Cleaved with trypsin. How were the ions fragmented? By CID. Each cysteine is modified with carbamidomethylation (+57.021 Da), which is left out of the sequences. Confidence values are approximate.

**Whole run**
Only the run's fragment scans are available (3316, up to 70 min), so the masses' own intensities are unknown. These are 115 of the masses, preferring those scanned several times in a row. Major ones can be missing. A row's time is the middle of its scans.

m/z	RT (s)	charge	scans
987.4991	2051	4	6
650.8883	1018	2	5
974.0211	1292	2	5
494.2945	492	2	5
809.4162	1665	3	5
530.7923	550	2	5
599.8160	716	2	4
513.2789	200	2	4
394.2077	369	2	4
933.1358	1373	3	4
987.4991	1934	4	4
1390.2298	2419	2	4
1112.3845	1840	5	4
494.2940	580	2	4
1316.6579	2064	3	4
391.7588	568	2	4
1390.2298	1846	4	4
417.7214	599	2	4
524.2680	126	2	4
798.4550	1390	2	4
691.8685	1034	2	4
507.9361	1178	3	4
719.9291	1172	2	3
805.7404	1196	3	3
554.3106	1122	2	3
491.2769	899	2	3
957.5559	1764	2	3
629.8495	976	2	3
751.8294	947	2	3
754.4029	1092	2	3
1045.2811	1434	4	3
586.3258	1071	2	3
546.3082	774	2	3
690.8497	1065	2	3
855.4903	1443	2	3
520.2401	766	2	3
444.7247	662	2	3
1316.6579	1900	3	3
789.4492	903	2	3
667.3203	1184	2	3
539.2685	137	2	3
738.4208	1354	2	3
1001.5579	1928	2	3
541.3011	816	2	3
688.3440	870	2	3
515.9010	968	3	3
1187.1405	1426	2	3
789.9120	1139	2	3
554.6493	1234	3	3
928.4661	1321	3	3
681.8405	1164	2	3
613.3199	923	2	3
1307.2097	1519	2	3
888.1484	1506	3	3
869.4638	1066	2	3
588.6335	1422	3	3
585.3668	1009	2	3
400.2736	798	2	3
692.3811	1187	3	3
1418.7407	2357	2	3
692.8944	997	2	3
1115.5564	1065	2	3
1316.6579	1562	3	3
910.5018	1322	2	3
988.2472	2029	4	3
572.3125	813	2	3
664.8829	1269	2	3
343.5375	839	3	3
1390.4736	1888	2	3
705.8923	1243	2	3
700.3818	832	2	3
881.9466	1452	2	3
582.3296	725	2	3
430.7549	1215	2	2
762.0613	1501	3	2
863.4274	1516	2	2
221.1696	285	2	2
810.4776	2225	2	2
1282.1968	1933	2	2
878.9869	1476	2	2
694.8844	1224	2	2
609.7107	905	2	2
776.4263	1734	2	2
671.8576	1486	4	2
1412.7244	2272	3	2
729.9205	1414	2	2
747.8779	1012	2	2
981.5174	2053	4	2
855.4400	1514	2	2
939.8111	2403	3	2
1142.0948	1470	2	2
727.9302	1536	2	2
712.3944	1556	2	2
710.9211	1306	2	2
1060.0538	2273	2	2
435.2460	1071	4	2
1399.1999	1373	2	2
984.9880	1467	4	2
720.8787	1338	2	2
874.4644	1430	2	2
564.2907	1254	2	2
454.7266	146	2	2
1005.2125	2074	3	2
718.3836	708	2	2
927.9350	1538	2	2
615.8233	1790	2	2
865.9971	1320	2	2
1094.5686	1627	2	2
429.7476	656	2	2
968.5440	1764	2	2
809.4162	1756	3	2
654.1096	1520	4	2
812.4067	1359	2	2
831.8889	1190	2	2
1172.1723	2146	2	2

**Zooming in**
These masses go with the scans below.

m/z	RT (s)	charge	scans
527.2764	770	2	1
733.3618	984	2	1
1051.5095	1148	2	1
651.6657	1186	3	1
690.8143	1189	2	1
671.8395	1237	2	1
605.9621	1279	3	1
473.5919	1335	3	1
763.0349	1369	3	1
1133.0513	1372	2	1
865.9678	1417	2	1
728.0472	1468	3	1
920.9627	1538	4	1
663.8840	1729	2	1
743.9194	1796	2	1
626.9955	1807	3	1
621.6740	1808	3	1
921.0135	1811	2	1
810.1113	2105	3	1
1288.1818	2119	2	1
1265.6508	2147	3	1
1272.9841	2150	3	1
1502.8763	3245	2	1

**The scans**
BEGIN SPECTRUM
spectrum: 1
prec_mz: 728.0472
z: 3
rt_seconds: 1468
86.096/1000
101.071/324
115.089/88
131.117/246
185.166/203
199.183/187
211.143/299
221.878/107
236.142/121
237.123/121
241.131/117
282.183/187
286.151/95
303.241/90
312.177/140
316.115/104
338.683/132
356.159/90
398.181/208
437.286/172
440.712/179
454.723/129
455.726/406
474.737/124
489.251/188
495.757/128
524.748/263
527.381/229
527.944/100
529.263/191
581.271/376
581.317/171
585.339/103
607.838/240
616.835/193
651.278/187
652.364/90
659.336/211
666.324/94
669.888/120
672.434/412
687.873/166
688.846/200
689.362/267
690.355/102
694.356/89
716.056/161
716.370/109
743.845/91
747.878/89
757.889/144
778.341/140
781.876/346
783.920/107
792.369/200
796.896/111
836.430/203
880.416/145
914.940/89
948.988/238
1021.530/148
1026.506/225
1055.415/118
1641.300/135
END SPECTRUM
First choice: LLQADEHTLPIAADLMTSSR
Estimated confidence: tentative, 55%
Peak assignments:
- imm(L/I), 86.10
- imm(Q), 101.07
- int(ADE), 316.12
- y8++, 440.71
- b8++, 454.72
- y5, 581.27
- y6, 694.36
- y8, 880.42
- b9, 1021.53
- y19-NH3++, 1026.51

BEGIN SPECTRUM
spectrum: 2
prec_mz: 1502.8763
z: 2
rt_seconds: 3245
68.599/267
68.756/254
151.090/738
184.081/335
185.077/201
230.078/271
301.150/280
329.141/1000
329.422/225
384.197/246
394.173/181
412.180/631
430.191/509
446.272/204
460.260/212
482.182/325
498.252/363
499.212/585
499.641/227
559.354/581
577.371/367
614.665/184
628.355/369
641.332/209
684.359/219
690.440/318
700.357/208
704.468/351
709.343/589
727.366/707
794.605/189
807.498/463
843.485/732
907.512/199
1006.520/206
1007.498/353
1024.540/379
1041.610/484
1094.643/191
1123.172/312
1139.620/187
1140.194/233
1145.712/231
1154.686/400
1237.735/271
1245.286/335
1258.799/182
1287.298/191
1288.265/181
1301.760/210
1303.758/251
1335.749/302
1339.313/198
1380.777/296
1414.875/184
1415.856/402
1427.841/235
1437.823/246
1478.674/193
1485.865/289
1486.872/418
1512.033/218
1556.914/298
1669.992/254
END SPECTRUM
First choice: DNVTSPLPSLLVVIAAIFIGFFLGKFIL
Estimated confidence: firm, 99%
Peak assignments:
- b2, 230.08
- a3, 301.15
- b3, 329.14
- b4-H2O, 412.18
- b4, 430.19
- int(FLGK), 446.27
- b5-H2O, 499.21
- y5, 577.37
- y6, 690.44
- b7-H2O, 709.34
- b7, 727.37
- b10-H2O, 1006.52
- b10-NH3, 1007.50
- b10, 1024.54
- y9, 1041.61
- y10, 1154.69
- y24++, 1288.27
- y11, 1301.76
- b13, 1335.75
- b26++, 1380.78
- y12, 1414.88
- y13, 1485.87
- y13 13C, 1486.87
- y14, 1556.91
- y15, 1669.99

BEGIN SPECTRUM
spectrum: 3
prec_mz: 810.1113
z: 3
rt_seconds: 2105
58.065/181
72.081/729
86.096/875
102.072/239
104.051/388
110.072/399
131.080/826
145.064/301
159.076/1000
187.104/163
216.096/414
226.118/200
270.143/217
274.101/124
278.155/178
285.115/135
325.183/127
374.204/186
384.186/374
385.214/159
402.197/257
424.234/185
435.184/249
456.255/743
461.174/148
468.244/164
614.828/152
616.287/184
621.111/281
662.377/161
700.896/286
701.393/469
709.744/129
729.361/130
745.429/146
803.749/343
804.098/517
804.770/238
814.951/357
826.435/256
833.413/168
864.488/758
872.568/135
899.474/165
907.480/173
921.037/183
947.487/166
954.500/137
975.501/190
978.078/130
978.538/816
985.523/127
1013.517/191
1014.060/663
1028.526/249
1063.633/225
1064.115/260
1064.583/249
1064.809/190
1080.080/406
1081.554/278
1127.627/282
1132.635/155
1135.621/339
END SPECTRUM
First choice: SAGSVADLVEVGIRVEGLADVIMK
Estimated confidence: good, 90%
Peak assignments:
- imm(V), 72.08
- imm(L/I), 86.10
- imm(M), 104.05
- a2, 131.08
- b2, 159.08
- b3, 216.10
- y2, 278.16
- b4-H2O, 285.12
- y3-NH3, 374.20
- b5-H2O, 384.19
- b5, 402.20
- y13++, 700.90
- y13++ 13C, 701.39
- prec-H2O+++, 804.10
- y15++, 814.95
- y16++, 864.49
- y17++, 921.04
- y9, 975.50
- y18++, 978.54
- y19++, 1014.06
- b11, 1028.53
- y22++, 1135.62

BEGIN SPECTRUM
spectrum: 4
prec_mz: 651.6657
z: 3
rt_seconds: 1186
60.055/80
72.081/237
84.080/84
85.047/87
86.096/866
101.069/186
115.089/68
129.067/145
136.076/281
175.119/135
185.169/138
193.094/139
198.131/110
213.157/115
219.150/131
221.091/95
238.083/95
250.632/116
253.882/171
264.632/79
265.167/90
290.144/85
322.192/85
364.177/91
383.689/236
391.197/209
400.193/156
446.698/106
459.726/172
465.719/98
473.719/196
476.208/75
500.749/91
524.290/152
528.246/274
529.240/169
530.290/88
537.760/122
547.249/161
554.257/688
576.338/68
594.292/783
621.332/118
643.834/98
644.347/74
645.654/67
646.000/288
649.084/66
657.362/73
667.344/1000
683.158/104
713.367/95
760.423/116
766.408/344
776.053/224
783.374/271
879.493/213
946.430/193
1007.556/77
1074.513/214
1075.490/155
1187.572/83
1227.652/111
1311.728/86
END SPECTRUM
First choice: RNEQPTGYQLVLYTDR
Estimated confidence: firm, 99%
Peak assignments:
- imm(V), 72.08
- imm(L/I), 86.10
- imm(Y), 136.08
- y1, 175.12
- int(GY), 221.09
- b4++, 264.63
- y2, 290.14
- y3, 391.20
- b3, 400.19
- b8++, 473.72
- b4, 528.25
- b9-NH3++, 529.24
- b9++, 537.76
- int(PTGYQ), 547.25
- y4, 554.26
- b10++, 594.29
- b11++, 643.83
- prec-H2O+++, 645.65
- prec-NH3+++, 646.00
- y5, 667.34
- y12++, 713.37
- y6, 766.41
- b7, 783.37
- y7, 879.49
- b8, 946.43
- y8, 1007.56
- b9, 1074.51
- b10, 1187.57
- y10, 1227.65

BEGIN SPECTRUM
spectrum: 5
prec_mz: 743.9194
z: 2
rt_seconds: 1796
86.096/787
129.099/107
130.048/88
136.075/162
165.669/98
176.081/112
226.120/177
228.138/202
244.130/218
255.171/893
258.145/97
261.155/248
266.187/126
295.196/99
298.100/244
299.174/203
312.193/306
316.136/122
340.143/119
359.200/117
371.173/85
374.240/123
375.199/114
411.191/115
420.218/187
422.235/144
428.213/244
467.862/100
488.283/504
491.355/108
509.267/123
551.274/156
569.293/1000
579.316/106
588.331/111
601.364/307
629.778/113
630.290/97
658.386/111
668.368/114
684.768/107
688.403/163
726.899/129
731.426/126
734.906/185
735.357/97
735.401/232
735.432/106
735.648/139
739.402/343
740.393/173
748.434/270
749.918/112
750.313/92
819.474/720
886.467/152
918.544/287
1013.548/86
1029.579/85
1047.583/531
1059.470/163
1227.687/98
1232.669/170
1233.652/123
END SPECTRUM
First choice: [Formyl]-ILGQEVAFININK
Estimated confidence: good, 85%
Peak assignments:
- imm(L/I), 86.10
- y2-NH3, 244.13
- b2, 255.17
- y2, 261.16
- int(LGQ), 299.17
- b3, 312.19
- y3, 374.24
- b4-H2O, 422.24
- int(LGQE), 428.21
- y4, 488.28
- b5, 569.29
- y10-H2O++, 579.32
- y10++, 588.33
- y5, 601.36
- b6, 668.37
- prec-H2O++, 734.91
- prec-NH3++, 735.40
- b7, 739.40
- y6, 748.43
- y7, 819.47
- b8, 886.47
- y8, 918.54
- y9-H2O, 1029.58
- y9, 1047.58
- y11, 1232.67

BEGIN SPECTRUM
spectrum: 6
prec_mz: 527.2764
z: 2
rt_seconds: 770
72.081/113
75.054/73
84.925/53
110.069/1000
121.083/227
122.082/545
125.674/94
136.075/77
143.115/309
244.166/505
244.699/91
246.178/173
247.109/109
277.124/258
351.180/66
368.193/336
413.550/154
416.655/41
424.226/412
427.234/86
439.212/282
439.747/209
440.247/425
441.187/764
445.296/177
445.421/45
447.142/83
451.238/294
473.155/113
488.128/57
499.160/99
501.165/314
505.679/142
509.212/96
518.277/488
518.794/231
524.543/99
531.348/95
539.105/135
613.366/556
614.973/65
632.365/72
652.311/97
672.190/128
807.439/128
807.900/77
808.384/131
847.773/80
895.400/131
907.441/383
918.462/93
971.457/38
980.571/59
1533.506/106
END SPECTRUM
First choice: [Formyl]-FAGHPAAQVK
Estimated confidence: fair, 80%
Peak assignments:
- imm(V), 72.08
- imm(H), 110.07
- y2, 246.18
- b2, 247.11
- int(PAAQ), 368.19
- y9++, 439.75
- b4, 441.19
- prec-H2O++, 518.28
- y6, 613.37
- y8, 807.44
- b8, 808.38
- b9, 907.44

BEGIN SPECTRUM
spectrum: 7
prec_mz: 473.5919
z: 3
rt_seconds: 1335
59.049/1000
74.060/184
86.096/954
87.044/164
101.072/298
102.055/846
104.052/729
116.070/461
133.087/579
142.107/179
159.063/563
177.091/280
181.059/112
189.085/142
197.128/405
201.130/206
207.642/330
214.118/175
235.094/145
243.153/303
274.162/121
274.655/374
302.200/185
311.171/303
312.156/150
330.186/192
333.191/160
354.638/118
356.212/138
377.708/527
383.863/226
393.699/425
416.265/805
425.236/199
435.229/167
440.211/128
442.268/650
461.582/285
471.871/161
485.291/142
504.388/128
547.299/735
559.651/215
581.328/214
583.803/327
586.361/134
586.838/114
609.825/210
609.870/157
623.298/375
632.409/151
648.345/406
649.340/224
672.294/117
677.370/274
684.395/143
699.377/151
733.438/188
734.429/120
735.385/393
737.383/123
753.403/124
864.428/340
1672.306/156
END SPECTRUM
First choice: LSQLLESTMQIR
Estimated confidence: firm, 99%
Peak assignments:
- imm(T), 74.06
- imm(L/I), 86.10
- imm(Q), 101.07
- imm(E), 102.06
- imm(M), 104.05
- b3-H2O, 311.17
- b3-NH3, 312.16
- y3, 416.27
- b4-NH3, 425.24
- b4, 442.27
- y4, 547.30
- y10++, 609.83
- y5, 648.35
- b6, 684.40
- y6, 735.39
- b7-H2O, 753.40
- y7, 864.43

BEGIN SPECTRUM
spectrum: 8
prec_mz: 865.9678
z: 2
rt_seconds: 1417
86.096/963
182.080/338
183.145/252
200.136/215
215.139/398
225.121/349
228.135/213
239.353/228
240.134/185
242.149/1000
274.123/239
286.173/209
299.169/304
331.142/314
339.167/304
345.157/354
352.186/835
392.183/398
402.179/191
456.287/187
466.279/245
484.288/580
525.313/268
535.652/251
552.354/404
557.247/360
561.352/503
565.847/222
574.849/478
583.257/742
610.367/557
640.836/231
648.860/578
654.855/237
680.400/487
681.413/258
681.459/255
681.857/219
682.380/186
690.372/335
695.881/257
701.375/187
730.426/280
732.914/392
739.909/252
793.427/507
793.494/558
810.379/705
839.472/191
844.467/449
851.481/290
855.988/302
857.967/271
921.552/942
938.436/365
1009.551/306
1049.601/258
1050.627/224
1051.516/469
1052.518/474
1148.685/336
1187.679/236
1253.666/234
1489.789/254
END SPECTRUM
First choice: IQKNPVLQQVACLGY
Estimated confidence: firm, 99%
Peak assignments:
- imm(L/I), 86.10
- y1, 182.08
- b2-NH3, 225.12
- int(QV), 228.14
- b2, 242.15
- int(CL), 274.12
- int(QVA), 299.17
- int(VAC), 331.14
- int(ACL), 345.16
- y3, 352.19
- int(ACLG), 402.18
- b4-H2O, 466.28
- b4, 484.29
- b9++, 525.31
- b10-H2O++, 565.85
- b10++, 574.85
- y5, 583.26
- b11++, 610.37
- b6, 680.40
- b12-NH3++, 681.86
- b12++, 690.37
- b7, 793.49
- y7, 810.38
- b8, 921.55
- y8, 938.44
- b9, 1049.60
- y9, 1051.52
- y9 13C, 1052.52
- b10, 1148.69
- y13, 1489.79

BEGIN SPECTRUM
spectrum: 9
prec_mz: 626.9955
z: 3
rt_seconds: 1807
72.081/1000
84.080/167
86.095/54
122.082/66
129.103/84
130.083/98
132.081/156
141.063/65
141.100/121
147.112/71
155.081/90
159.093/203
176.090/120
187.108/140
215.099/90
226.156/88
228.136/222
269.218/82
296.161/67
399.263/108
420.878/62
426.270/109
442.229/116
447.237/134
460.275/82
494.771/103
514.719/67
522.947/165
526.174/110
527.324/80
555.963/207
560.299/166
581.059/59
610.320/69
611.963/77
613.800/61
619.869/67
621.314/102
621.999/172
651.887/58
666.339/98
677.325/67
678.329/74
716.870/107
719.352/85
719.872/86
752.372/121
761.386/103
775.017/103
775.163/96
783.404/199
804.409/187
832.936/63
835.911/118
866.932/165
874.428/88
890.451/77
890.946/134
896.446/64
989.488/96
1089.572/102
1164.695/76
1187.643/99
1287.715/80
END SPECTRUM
First choice: unidentified

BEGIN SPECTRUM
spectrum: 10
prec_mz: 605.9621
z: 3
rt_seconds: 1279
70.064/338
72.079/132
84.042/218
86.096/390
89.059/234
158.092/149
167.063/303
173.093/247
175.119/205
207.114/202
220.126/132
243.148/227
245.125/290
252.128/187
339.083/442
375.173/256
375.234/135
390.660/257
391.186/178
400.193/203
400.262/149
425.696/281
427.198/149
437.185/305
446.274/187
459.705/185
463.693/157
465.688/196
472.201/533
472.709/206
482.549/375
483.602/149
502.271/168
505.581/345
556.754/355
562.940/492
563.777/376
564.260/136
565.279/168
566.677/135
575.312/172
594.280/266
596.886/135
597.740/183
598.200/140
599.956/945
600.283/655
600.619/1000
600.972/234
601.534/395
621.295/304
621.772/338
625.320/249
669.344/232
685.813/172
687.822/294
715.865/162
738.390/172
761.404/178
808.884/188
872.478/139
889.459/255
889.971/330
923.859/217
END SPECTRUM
First choice: no peptide assigned

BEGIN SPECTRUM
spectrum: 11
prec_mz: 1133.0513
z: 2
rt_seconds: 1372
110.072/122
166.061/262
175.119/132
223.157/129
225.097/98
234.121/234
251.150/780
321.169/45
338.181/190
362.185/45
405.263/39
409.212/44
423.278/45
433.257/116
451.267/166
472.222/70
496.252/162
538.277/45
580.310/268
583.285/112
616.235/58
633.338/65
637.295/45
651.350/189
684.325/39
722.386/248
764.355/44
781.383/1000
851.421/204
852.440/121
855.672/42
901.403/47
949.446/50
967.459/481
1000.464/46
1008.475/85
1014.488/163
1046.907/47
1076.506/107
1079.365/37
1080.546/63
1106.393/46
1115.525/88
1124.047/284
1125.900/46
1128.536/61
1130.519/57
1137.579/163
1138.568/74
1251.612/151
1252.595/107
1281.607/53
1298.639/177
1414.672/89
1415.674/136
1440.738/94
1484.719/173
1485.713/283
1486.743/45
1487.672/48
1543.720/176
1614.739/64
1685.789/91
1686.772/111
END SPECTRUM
First choice: IHSIEAAEYNGIWPTSSFSR
Estimated confidence: firm, 99%
Peak assignments:
- imm(H), 110.07
- y1, 175.12
- a2, 223.16
- int(HS), 225.10
- b2, 251.15
- b3, 338.18
- y3, 409.21
- b4-H2O, 433.26
- b4, 451.27
- int(WPTS), 472.22
- y4, 496.25
- b5, 580.31
- y5, 583.29
- b6-H2O, 633.34
- b6, 651.35
- y6, 684.33
- b7, 722.39
- y7-NH3, 764.36
- y7, 781.38
- b8, 851.42
- y8-H2O, 949.45
- y8, 967.46
- b9, 1014.49
- y19++, 1076.51
- y9, 1080.55
- prec-H2O++, 1124.05
- b10, 1128.54
- y10, 1137.58
- y11, 1251.61
- b12-NH3, 1281.61
- b12, 1298.64
- y12, 1414.67
- y12 13C, 1415.67
- b13, 1484.72
- b13 13C, 1485.71
- y13, 1543.72
- y14, 1614.74
- y15, 1685.79

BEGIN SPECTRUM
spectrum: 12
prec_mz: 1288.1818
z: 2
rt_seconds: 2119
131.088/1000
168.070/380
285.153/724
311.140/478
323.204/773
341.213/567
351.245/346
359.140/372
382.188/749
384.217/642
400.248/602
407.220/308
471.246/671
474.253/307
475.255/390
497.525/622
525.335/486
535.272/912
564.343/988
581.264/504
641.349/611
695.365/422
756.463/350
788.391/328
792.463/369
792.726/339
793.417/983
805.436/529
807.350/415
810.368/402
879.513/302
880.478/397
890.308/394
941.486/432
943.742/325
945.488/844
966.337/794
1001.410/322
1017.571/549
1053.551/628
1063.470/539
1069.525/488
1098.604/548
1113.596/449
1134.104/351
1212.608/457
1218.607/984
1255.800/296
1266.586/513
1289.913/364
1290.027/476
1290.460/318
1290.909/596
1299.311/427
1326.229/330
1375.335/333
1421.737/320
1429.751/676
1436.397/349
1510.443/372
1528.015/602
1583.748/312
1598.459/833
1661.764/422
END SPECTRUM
First choice: FYAAQIVLTFEYLHSLDLIYR
Estimated confidence: good, 90%
Peak assignments:
- b2, 311.14
- y4, 564.34
- b5, 581.26
- y6, 792.46
- b7, 793.42
- y15++, 941.49
- y17-NH3++, 1053.55
- y11, 1421.74

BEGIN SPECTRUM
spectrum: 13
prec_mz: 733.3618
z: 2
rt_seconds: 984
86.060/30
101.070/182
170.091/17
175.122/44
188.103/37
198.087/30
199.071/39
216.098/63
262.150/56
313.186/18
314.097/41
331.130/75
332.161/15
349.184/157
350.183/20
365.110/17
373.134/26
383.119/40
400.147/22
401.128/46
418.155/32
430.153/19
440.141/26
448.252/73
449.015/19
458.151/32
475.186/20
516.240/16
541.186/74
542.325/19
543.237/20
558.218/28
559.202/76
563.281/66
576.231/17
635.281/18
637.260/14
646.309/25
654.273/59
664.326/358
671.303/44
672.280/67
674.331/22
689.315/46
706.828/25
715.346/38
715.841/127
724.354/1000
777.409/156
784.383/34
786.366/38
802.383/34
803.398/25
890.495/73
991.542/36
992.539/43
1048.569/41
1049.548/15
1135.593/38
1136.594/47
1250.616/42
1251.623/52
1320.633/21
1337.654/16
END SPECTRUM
First choice: QSDSGTLITDVSSR
Estimated confidence: firm, 99%
Peak assignments:
- a1, 101.07
- y1, 175.12
- a2, 188.10
- b2-H2O, 198.09
- b2-NH3, 199.07
- b2, 216.10
- y2, 262.15
- b3-NH3, 314.10
- b3, 331.13
- y3-NH3, 332.16
- y3, 349.18
- b4-H2O, 400.15
- b4-NH3, 401.13
- b4, 418.16
- y4, 448.25
- b5-NH3, 458.15
- b5, 475.19
- b6-H2O, 558.22
- b6-NH3, 559.20
- y5, 563.28
- b6, 576.23
- y6-H2O, 646.31
- y6, 664.33
- b7-H2O, 671.30
- b7-NH3, 672.28
- b7, 689.32
- prec-H2O++, 724.35
- y7, 777.41
- b8-H2O, 784.38
- b8, 802.38
- y8, 890.50
- y9, 991.54
- y9 13C, 992.54
- y10, 1048.57
- y11, 1135.59
- y11 13C, 1136.59
- y12, 1250.62
- y12 13C, 1251.62
- y13-NH3, 1320.63
- y13, 1337.65

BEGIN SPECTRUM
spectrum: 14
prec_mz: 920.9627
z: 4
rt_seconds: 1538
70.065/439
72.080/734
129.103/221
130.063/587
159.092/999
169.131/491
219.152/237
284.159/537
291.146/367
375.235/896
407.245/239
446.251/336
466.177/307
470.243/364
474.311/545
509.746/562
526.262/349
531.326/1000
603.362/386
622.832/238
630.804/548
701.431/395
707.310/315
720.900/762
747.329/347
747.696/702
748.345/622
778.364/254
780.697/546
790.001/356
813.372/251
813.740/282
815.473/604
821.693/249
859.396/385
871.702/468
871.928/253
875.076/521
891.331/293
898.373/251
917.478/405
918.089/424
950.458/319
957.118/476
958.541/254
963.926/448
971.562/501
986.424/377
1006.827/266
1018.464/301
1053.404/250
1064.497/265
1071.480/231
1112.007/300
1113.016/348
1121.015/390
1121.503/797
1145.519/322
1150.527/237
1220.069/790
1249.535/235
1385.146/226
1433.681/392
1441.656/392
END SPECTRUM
First choice: LGVHPESCHGWVLGEHGDSSVPVWSGVNVAGVSLR
Estimated confidence: good, 90%
Peak assignments:
- imm(P), 70.07
- imm(V), 72.08
- imm(W), 159.09
- int(SVP), 284.16
- y3, 375.24
- b4, 407.25
- int(PVWS), 470.24
- y4, 474.31
- y5, 531.33
- y12++, 622.83
- y7, 701.43
- y14++, 720.90
- y8, 815.47
- b24+++, 875.08
- y10, 971.56
- b20++, 1071.48
- b21-H2O++, 1112.01
- b21++, 1121.02
- b27++, 1433.68

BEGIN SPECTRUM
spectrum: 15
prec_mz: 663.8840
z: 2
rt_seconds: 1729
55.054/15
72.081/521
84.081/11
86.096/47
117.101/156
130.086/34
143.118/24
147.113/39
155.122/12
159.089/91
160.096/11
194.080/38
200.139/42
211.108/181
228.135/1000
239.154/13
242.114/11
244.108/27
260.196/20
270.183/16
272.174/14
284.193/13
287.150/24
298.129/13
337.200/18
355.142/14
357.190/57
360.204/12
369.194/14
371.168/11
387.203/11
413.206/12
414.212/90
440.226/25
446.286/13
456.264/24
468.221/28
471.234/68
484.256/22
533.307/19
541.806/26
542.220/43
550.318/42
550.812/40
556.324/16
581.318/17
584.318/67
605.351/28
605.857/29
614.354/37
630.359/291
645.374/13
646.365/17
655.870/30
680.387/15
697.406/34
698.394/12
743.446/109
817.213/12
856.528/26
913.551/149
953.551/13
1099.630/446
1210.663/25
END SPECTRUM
First choice: VQWGIIPSWIK
Estimated confidence: firm, 99%
Peak assignments:
- imm(V), 72.08
- imm(K-NH3), 84.08
- imm(L/I), 86.10
- y1-NH3, 130.09
- y1, 147.11
- imm(W), 159.09
- a2, 200.14
- b2-NH3, 211.11
- b2, 228.14
- int(WG), 244.11
- y2, 260.20
- int(WGI), 357.19
- int(SWI-H2O), 369.19
- int(SWI), 387.20
- b3, 414.21
- b4, 471.23
- int(IPSW), 484.26
- y4, 533.31
- y9-NH3++, 541.81
- y9++, 550.32
- a5, 556.32
- b5, 584.32
- y10++, 614.35
- y5, 630.36
- b6, 697.41
- y6, 743.45
- y7, 856.53
- y8, 913.55
- y9, 1099.63
- y10-NH3, 1210.66

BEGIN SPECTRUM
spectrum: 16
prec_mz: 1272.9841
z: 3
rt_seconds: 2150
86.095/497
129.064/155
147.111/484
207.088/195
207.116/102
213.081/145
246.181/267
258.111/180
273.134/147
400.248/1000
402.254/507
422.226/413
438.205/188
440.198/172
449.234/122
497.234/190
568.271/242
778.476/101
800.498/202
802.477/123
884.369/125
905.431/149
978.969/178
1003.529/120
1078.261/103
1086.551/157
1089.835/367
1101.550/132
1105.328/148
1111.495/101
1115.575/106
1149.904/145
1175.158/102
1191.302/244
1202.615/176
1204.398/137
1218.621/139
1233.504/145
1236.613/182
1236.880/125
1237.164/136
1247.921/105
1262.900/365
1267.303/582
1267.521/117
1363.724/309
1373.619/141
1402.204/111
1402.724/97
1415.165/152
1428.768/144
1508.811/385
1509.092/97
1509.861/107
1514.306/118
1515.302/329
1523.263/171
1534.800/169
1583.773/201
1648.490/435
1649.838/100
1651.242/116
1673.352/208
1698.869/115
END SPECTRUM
First choice: QELTNWEIAQTVLVALHSSSPTQEVMEEATLIVK with a sodium ion in place of a proton (+21.982 Da); the site is not settled
Estimated confidence: tentative, 40%
Peak assignments:
- imm(L/I), 86.10
- y1, 147.11
- y2, 246.18
- b2, 258.11
- b5-H2O, 568.27
- b7-NH3, 884.37
- y22++, 1202.62
- prec-NH3+++, 1267.30
- y26++, 1402.20
- y28-H2O++, 1514.31
- y28++, 1523.26
- y30++, 1673.35

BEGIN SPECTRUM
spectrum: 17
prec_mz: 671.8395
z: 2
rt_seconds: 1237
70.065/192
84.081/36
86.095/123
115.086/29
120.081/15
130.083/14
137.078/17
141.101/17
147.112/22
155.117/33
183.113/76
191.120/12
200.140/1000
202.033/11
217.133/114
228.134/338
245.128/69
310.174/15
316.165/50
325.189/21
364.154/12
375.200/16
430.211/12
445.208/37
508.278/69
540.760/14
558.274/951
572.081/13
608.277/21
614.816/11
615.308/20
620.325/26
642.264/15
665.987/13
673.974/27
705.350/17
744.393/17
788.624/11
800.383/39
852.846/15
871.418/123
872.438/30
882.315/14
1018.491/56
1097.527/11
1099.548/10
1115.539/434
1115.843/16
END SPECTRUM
First choice: NIPFAEYPTYK
Estimated confidence: firm, 99%
Peak assignments:
- imm(P), 70.07
- imm(K-NH3), 84.08
- imm(L/I), 86.10
- imm(F), 120.08
- y1, 147.11
- a2, 200.14
- int(PF-CO), 217.13
- b2, 228.13
- int(PF), 245.13
- y2, 310.17
- int(PFA), 316.17
- b3, 325.19
- int(PFAE), 445.21
- y4, 508.28
- y9++, 558.27
- y10++, 614.82
- y6, 800.38
- y7, 871.42
- y8, 1018.49
- y9-H2O, 1097.53
- y9, 1115.54

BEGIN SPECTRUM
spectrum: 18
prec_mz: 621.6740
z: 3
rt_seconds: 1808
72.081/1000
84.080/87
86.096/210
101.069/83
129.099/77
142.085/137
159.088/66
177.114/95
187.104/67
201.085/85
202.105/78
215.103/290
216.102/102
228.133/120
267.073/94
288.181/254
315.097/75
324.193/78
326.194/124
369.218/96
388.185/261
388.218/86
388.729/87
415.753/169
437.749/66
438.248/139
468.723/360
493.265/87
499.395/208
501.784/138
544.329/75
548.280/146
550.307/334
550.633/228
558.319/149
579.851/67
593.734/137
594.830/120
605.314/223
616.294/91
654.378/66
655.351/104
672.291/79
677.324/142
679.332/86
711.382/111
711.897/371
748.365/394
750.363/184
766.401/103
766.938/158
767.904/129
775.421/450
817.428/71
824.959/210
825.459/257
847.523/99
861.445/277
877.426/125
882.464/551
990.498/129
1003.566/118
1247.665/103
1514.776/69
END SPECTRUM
First choice: none found

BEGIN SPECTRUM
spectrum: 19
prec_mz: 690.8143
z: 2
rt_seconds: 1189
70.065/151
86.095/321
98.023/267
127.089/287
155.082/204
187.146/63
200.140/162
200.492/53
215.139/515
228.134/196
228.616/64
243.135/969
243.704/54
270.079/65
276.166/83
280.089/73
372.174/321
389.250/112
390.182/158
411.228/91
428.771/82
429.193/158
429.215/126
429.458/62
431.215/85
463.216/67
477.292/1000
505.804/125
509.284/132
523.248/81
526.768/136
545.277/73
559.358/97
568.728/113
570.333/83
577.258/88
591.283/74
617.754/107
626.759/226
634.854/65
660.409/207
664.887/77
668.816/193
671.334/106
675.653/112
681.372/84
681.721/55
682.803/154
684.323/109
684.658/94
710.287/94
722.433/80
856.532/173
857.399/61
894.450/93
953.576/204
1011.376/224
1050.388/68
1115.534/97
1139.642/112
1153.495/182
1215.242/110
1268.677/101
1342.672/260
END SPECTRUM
First choice: no reliable match

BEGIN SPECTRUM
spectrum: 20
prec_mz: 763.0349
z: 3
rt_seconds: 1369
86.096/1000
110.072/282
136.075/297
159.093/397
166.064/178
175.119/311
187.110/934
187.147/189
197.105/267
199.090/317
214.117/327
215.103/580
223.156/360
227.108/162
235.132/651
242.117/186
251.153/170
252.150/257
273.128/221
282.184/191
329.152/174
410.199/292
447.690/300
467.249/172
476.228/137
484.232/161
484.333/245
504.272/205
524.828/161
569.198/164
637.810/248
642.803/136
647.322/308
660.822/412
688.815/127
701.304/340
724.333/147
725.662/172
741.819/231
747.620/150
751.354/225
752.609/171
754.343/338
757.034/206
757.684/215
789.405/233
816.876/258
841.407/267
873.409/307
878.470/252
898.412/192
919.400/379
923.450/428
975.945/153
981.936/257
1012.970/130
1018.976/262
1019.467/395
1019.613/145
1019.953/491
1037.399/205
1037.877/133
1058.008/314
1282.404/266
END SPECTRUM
First choice: no peptide assigned

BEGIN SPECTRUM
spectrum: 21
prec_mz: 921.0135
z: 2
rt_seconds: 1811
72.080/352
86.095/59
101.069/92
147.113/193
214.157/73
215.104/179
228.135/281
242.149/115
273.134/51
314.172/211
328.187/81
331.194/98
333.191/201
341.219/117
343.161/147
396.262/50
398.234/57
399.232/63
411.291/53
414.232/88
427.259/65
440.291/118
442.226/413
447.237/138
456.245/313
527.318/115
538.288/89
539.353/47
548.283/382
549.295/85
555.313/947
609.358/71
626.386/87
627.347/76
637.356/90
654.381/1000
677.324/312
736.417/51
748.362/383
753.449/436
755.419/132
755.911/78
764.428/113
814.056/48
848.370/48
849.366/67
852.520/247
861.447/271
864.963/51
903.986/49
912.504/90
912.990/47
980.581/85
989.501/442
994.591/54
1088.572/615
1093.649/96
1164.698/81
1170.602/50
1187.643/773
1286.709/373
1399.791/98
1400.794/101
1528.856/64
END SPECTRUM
First choice: VDVQLVVVQLAETNWK
Estimated confidence: firm, 99%
Peak assignments:
- imm(V), 72.08
- imm(L/I), 86.10
- imm(Q), 101.07
- y1, 147.11
- b2, 215.10
- int(VQ), 228.14
- int(QL), 242.15
- b3, 314.17
- y2, 333.19
- int(VQL), 341.22
- int(DVQ), 343.16
- a4, 414.23
- b4, 442.23
- y3, 447.24
- int(DVQL), 456.25
- a5, 527.32
- b5-NH3, 538.29
- y4, 548.28
- b5, 555.31
- a6, 626.39
- b6-NH3, 637.36
- b6, 654.38
- y5, 677.32
- b7-NH3, 736.42
- y6, 748.36
- b7, 753.45
- y13-H2O++, 755.42
- y13-NH3++, 755.91
- y13++, 764.43
- b8, 852.52
- y7, 861.45
- prec-NH3++, 912.50
- b9, 980.58
- y8, 989.50
- y9, 1088.57
- b10, 1093.65
- b11, 1164.70
- y10-NH3, 1170.60
- y10, 1187.64
- y11, 1286.71
- y12, 1399.79
- y12 13C, 1400.79

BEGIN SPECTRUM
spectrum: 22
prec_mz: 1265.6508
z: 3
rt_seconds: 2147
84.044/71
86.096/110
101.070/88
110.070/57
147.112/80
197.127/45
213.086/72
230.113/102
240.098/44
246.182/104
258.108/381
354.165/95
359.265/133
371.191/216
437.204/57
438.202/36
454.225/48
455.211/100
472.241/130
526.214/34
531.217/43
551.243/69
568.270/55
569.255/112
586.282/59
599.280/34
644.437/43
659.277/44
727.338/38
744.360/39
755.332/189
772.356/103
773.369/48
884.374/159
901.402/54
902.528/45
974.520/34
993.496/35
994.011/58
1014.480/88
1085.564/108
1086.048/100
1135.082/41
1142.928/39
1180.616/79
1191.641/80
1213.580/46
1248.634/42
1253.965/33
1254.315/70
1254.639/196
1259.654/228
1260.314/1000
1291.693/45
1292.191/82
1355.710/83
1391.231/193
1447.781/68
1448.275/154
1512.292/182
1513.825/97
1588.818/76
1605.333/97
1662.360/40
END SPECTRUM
First choice: QELTNWEIAQTVLVALHSSSPTQEVMEEATLIVK
Estimated confidence: firm, 99%
Peak assignments:
- imm(E-H2O), 84.04
- imm(L/I), 86.10
- a1, 101.07
- imm(H), 110.07
- y1, 147.11
- a2, 230.11
- b2-H2O, 240.10
- y2, 246.18
- b2, 258.11
- b3-NH3, 354.17
- y3, 359.27
- b3, 371.19
- b4-H2O, 454.23
- b4-NH3, 455.21
- b4, 472.24
- int(TNWE), 531.22
- b5-H2O, 568.27
- b5-NH3, 569.26
- b5, 586.28
- y6, 644.44
- b6-NH3, 755.33
- b6, 772.36
- b7-NH3, 884.37
- b7, 901.40
- y8, 902.53
- y18++, 993.50
- b8, 1014.48
- y20++, 1085.56
- y21++, 1135.08
- y22++, 1191.64
- b10, 1213.58
- prec-H2O+++, 1259.65
- y24++, 1291.69
- y24++ 13C, 1292.19
- y25++, 1355.71
- y26++, 1391.23
- y27++, 1447.78
- y27++ 13C, 1448.28
- y28++, 1512.29
- y29++, 1605.33
- y30++, 1662.36

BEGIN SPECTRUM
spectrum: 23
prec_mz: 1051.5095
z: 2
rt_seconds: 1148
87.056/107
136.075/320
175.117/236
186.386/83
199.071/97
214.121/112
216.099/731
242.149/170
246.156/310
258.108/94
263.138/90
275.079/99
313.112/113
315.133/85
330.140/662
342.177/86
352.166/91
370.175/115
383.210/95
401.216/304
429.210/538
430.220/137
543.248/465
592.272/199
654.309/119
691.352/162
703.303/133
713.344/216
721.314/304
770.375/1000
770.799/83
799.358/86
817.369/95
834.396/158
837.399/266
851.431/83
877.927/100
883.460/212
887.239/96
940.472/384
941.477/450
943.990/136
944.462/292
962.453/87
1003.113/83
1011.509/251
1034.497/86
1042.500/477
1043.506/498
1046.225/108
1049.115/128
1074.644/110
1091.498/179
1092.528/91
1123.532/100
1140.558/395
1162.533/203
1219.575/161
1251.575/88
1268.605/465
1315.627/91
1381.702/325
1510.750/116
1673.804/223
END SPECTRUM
First choice: SQNVYELQEAGIGGICHAR
Estimated confidence: firm, 99%
Peak assignments:
- imm(N), 87.06
- imm(Y), 136.08
- y1, 175.12
- b2-NH3, 199.07
- b2, 216.10
- int(LQ), 242.15
- y2, 246.16
- int(QE), 258.11
- int(VY), 263.14
- b3-NH3, 313.11
- b3, 330.14
- int(QNV), 342.18
- y3, 383.21
- a4, 401.22
- b4, 429.21
- y4, 543.25
- b5, 592.27
- y13++, 691.35
- b6-H2O, 703.30
- y6, 713.34
- b6, 721.31
- y7, 770.38
- b7-NH3, 817.37
- b7, 834.40
- y15++, 837.40
- y16-H2O++, 877.93
- y8, 883.46
- y9, 940.47
- y9 13C, 941.48
- b8-H2O, 944.46
- b8, 962.45
- y10, 1011.51
- prec-H2O++, 1042.50
- b9, 1091.50
- y11-NH3, 1123.53
- y11, 1140.56
- b10, 1162.53
- b11, 1219.58
- y12-NH3, 1251.58
- y12, 1268.61
- b12-NH3, 1315.63
- y13, 1381.70
- y14, 1510.75
- y15, 1673.80

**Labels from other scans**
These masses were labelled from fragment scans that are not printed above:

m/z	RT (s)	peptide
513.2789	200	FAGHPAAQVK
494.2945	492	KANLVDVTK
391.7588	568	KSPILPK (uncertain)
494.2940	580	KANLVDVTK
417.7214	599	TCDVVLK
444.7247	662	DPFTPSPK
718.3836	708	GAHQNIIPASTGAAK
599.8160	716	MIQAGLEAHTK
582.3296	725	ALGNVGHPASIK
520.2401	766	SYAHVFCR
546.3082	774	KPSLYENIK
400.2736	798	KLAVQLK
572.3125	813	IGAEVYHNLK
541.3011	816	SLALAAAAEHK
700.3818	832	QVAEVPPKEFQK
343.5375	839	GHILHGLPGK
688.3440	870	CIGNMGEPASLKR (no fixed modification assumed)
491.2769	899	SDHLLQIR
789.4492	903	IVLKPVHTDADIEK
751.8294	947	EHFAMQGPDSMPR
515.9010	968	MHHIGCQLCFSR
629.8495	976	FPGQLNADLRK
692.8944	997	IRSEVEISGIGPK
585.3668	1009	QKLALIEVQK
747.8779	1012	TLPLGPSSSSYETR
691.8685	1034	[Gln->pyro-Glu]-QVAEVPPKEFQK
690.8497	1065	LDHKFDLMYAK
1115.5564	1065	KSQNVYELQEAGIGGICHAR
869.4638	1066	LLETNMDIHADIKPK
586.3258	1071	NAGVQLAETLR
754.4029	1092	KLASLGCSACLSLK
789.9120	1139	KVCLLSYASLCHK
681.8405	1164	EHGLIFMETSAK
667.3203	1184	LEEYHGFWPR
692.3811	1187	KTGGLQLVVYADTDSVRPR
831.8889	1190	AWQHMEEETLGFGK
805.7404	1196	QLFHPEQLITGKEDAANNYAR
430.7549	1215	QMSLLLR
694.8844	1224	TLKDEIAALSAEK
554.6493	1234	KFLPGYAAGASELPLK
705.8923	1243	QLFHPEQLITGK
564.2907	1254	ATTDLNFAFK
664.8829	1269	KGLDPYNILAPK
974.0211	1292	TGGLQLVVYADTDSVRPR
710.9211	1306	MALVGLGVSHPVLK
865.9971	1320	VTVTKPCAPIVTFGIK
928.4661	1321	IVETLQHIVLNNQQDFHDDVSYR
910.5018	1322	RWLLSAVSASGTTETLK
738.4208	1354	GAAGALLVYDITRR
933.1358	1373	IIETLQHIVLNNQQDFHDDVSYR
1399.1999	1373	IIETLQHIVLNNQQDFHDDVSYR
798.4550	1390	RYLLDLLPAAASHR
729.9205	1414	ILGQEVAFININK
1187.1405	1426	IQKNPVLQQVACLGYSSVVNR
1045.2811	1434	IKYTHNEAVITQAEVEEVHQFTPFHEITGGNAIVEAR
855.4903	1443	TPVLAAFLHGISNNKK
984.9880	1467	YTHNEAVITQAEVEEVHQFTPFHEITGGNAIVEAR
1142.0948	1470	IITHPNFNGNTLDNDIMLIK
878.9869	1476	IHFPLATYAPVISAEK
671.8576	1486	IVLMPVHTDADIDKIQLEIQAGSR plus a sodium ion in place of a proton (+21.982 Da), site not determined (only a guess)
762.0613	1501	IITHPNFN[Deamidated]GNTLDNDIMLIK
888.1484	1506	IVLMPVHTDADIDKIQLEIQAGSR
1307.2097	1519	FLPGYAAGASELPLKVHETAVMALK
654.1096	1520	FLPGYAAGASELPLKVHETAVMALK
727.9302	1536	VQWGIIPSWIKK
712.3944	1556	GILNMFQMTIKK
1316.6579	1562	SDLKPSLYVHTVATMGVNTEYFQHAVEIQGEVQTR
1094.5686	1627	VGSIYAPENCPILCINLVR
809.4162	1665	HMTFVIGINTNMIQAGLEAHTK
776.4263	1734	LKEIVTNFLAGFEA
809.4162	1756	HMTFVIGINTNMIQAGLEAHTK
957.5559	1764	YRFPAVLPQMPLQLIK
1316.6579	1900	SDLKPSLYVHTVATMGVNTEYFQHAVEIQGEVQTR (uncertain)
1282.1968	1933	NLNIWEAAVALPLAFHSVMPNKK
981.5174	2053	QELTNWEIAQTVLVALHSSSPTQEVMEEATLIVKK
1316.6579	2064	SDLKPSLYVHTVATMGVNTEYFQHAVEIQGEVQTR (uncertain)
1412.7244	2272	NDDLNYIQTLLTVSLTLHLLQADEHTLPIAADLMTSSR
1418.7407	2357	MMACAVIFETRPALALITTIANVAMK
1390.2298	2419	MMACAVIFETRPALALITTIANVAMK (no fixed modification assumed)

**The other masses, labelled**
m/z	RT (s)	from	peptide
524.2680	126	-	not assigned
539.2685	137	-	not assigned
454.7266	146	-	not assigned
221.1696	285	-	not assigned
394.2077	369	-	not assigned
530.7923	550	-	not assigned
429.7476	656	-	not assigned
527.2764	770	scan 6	[Formyl]-FAGHPAAQVK (uncertain)
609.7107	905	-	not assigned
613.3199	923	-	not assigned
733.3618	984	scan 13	QSDSGTLITDVSSR
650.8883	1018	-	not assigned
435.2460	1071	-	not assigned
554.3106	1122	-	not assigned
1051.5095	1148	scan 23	SQNVYELQEAGIGGICHAR
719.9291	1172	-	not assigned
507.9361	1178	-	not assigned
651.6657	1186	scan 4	RNEQPTGYQLVLYTDR
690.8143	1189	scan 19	not assigned
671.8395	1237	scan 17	NIPFAEYPTYK
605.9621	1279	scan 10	not assigned
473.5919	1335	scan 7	LSQLLESTMQIR
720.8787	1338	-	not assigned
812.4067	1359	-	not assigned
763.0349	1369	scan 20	not assigned
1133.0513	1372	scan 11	IHSIEAAEYNGIWPTSSFSR
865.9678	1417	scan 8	IQKNPVLQQVACLGY
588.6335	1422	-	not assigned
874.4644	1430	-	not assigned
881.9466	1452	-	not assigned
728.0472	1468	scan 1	LLQADEHTLPIAADLMTSSR (uncertain)
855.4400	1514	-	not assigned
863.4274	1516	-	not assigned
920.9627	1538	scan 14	LGVHPESCHGWVLGEHGDSSVPVWSGVNVAGVSLR
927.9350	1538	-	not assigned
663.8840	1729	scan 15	VQWGIIPSWIK
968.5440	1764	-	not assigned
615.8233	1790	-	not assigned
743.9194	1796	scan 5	[Formyl]-ILGQEVAFININK
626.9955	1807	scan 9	not assigned
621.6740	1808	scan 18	not assigned
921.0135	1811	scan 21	VDVQLVVVQLAETNWK
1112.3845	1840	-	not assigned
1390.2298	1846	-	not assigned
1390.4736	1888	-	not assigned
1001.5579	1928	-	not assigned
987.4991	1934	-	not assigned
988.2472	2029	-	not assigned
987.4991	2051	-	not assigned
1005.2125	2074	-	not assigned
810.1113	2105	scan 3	SAGSVADLVEVGIRVEGLADVIMK
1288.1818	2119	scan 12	FYAAQIVLTFEYLHSLDLIYR
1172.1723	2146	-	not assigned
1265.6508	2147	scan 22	QELTNWEIAQTVLVALHSSSPTQEVMEEATLIVK
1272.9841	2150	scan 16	QELTNWEIAQTVLVALHSSSPTQEVMEEATLIVK, carrying a sodium ion in place of a proton (+21.982 Da) at an undetermined site (only a guess)
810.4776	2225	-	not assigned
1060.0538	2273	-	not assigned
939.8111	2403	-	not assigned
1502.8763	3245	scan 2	DNVTSPLPSLLVVIAAIFIGFFLGKFIL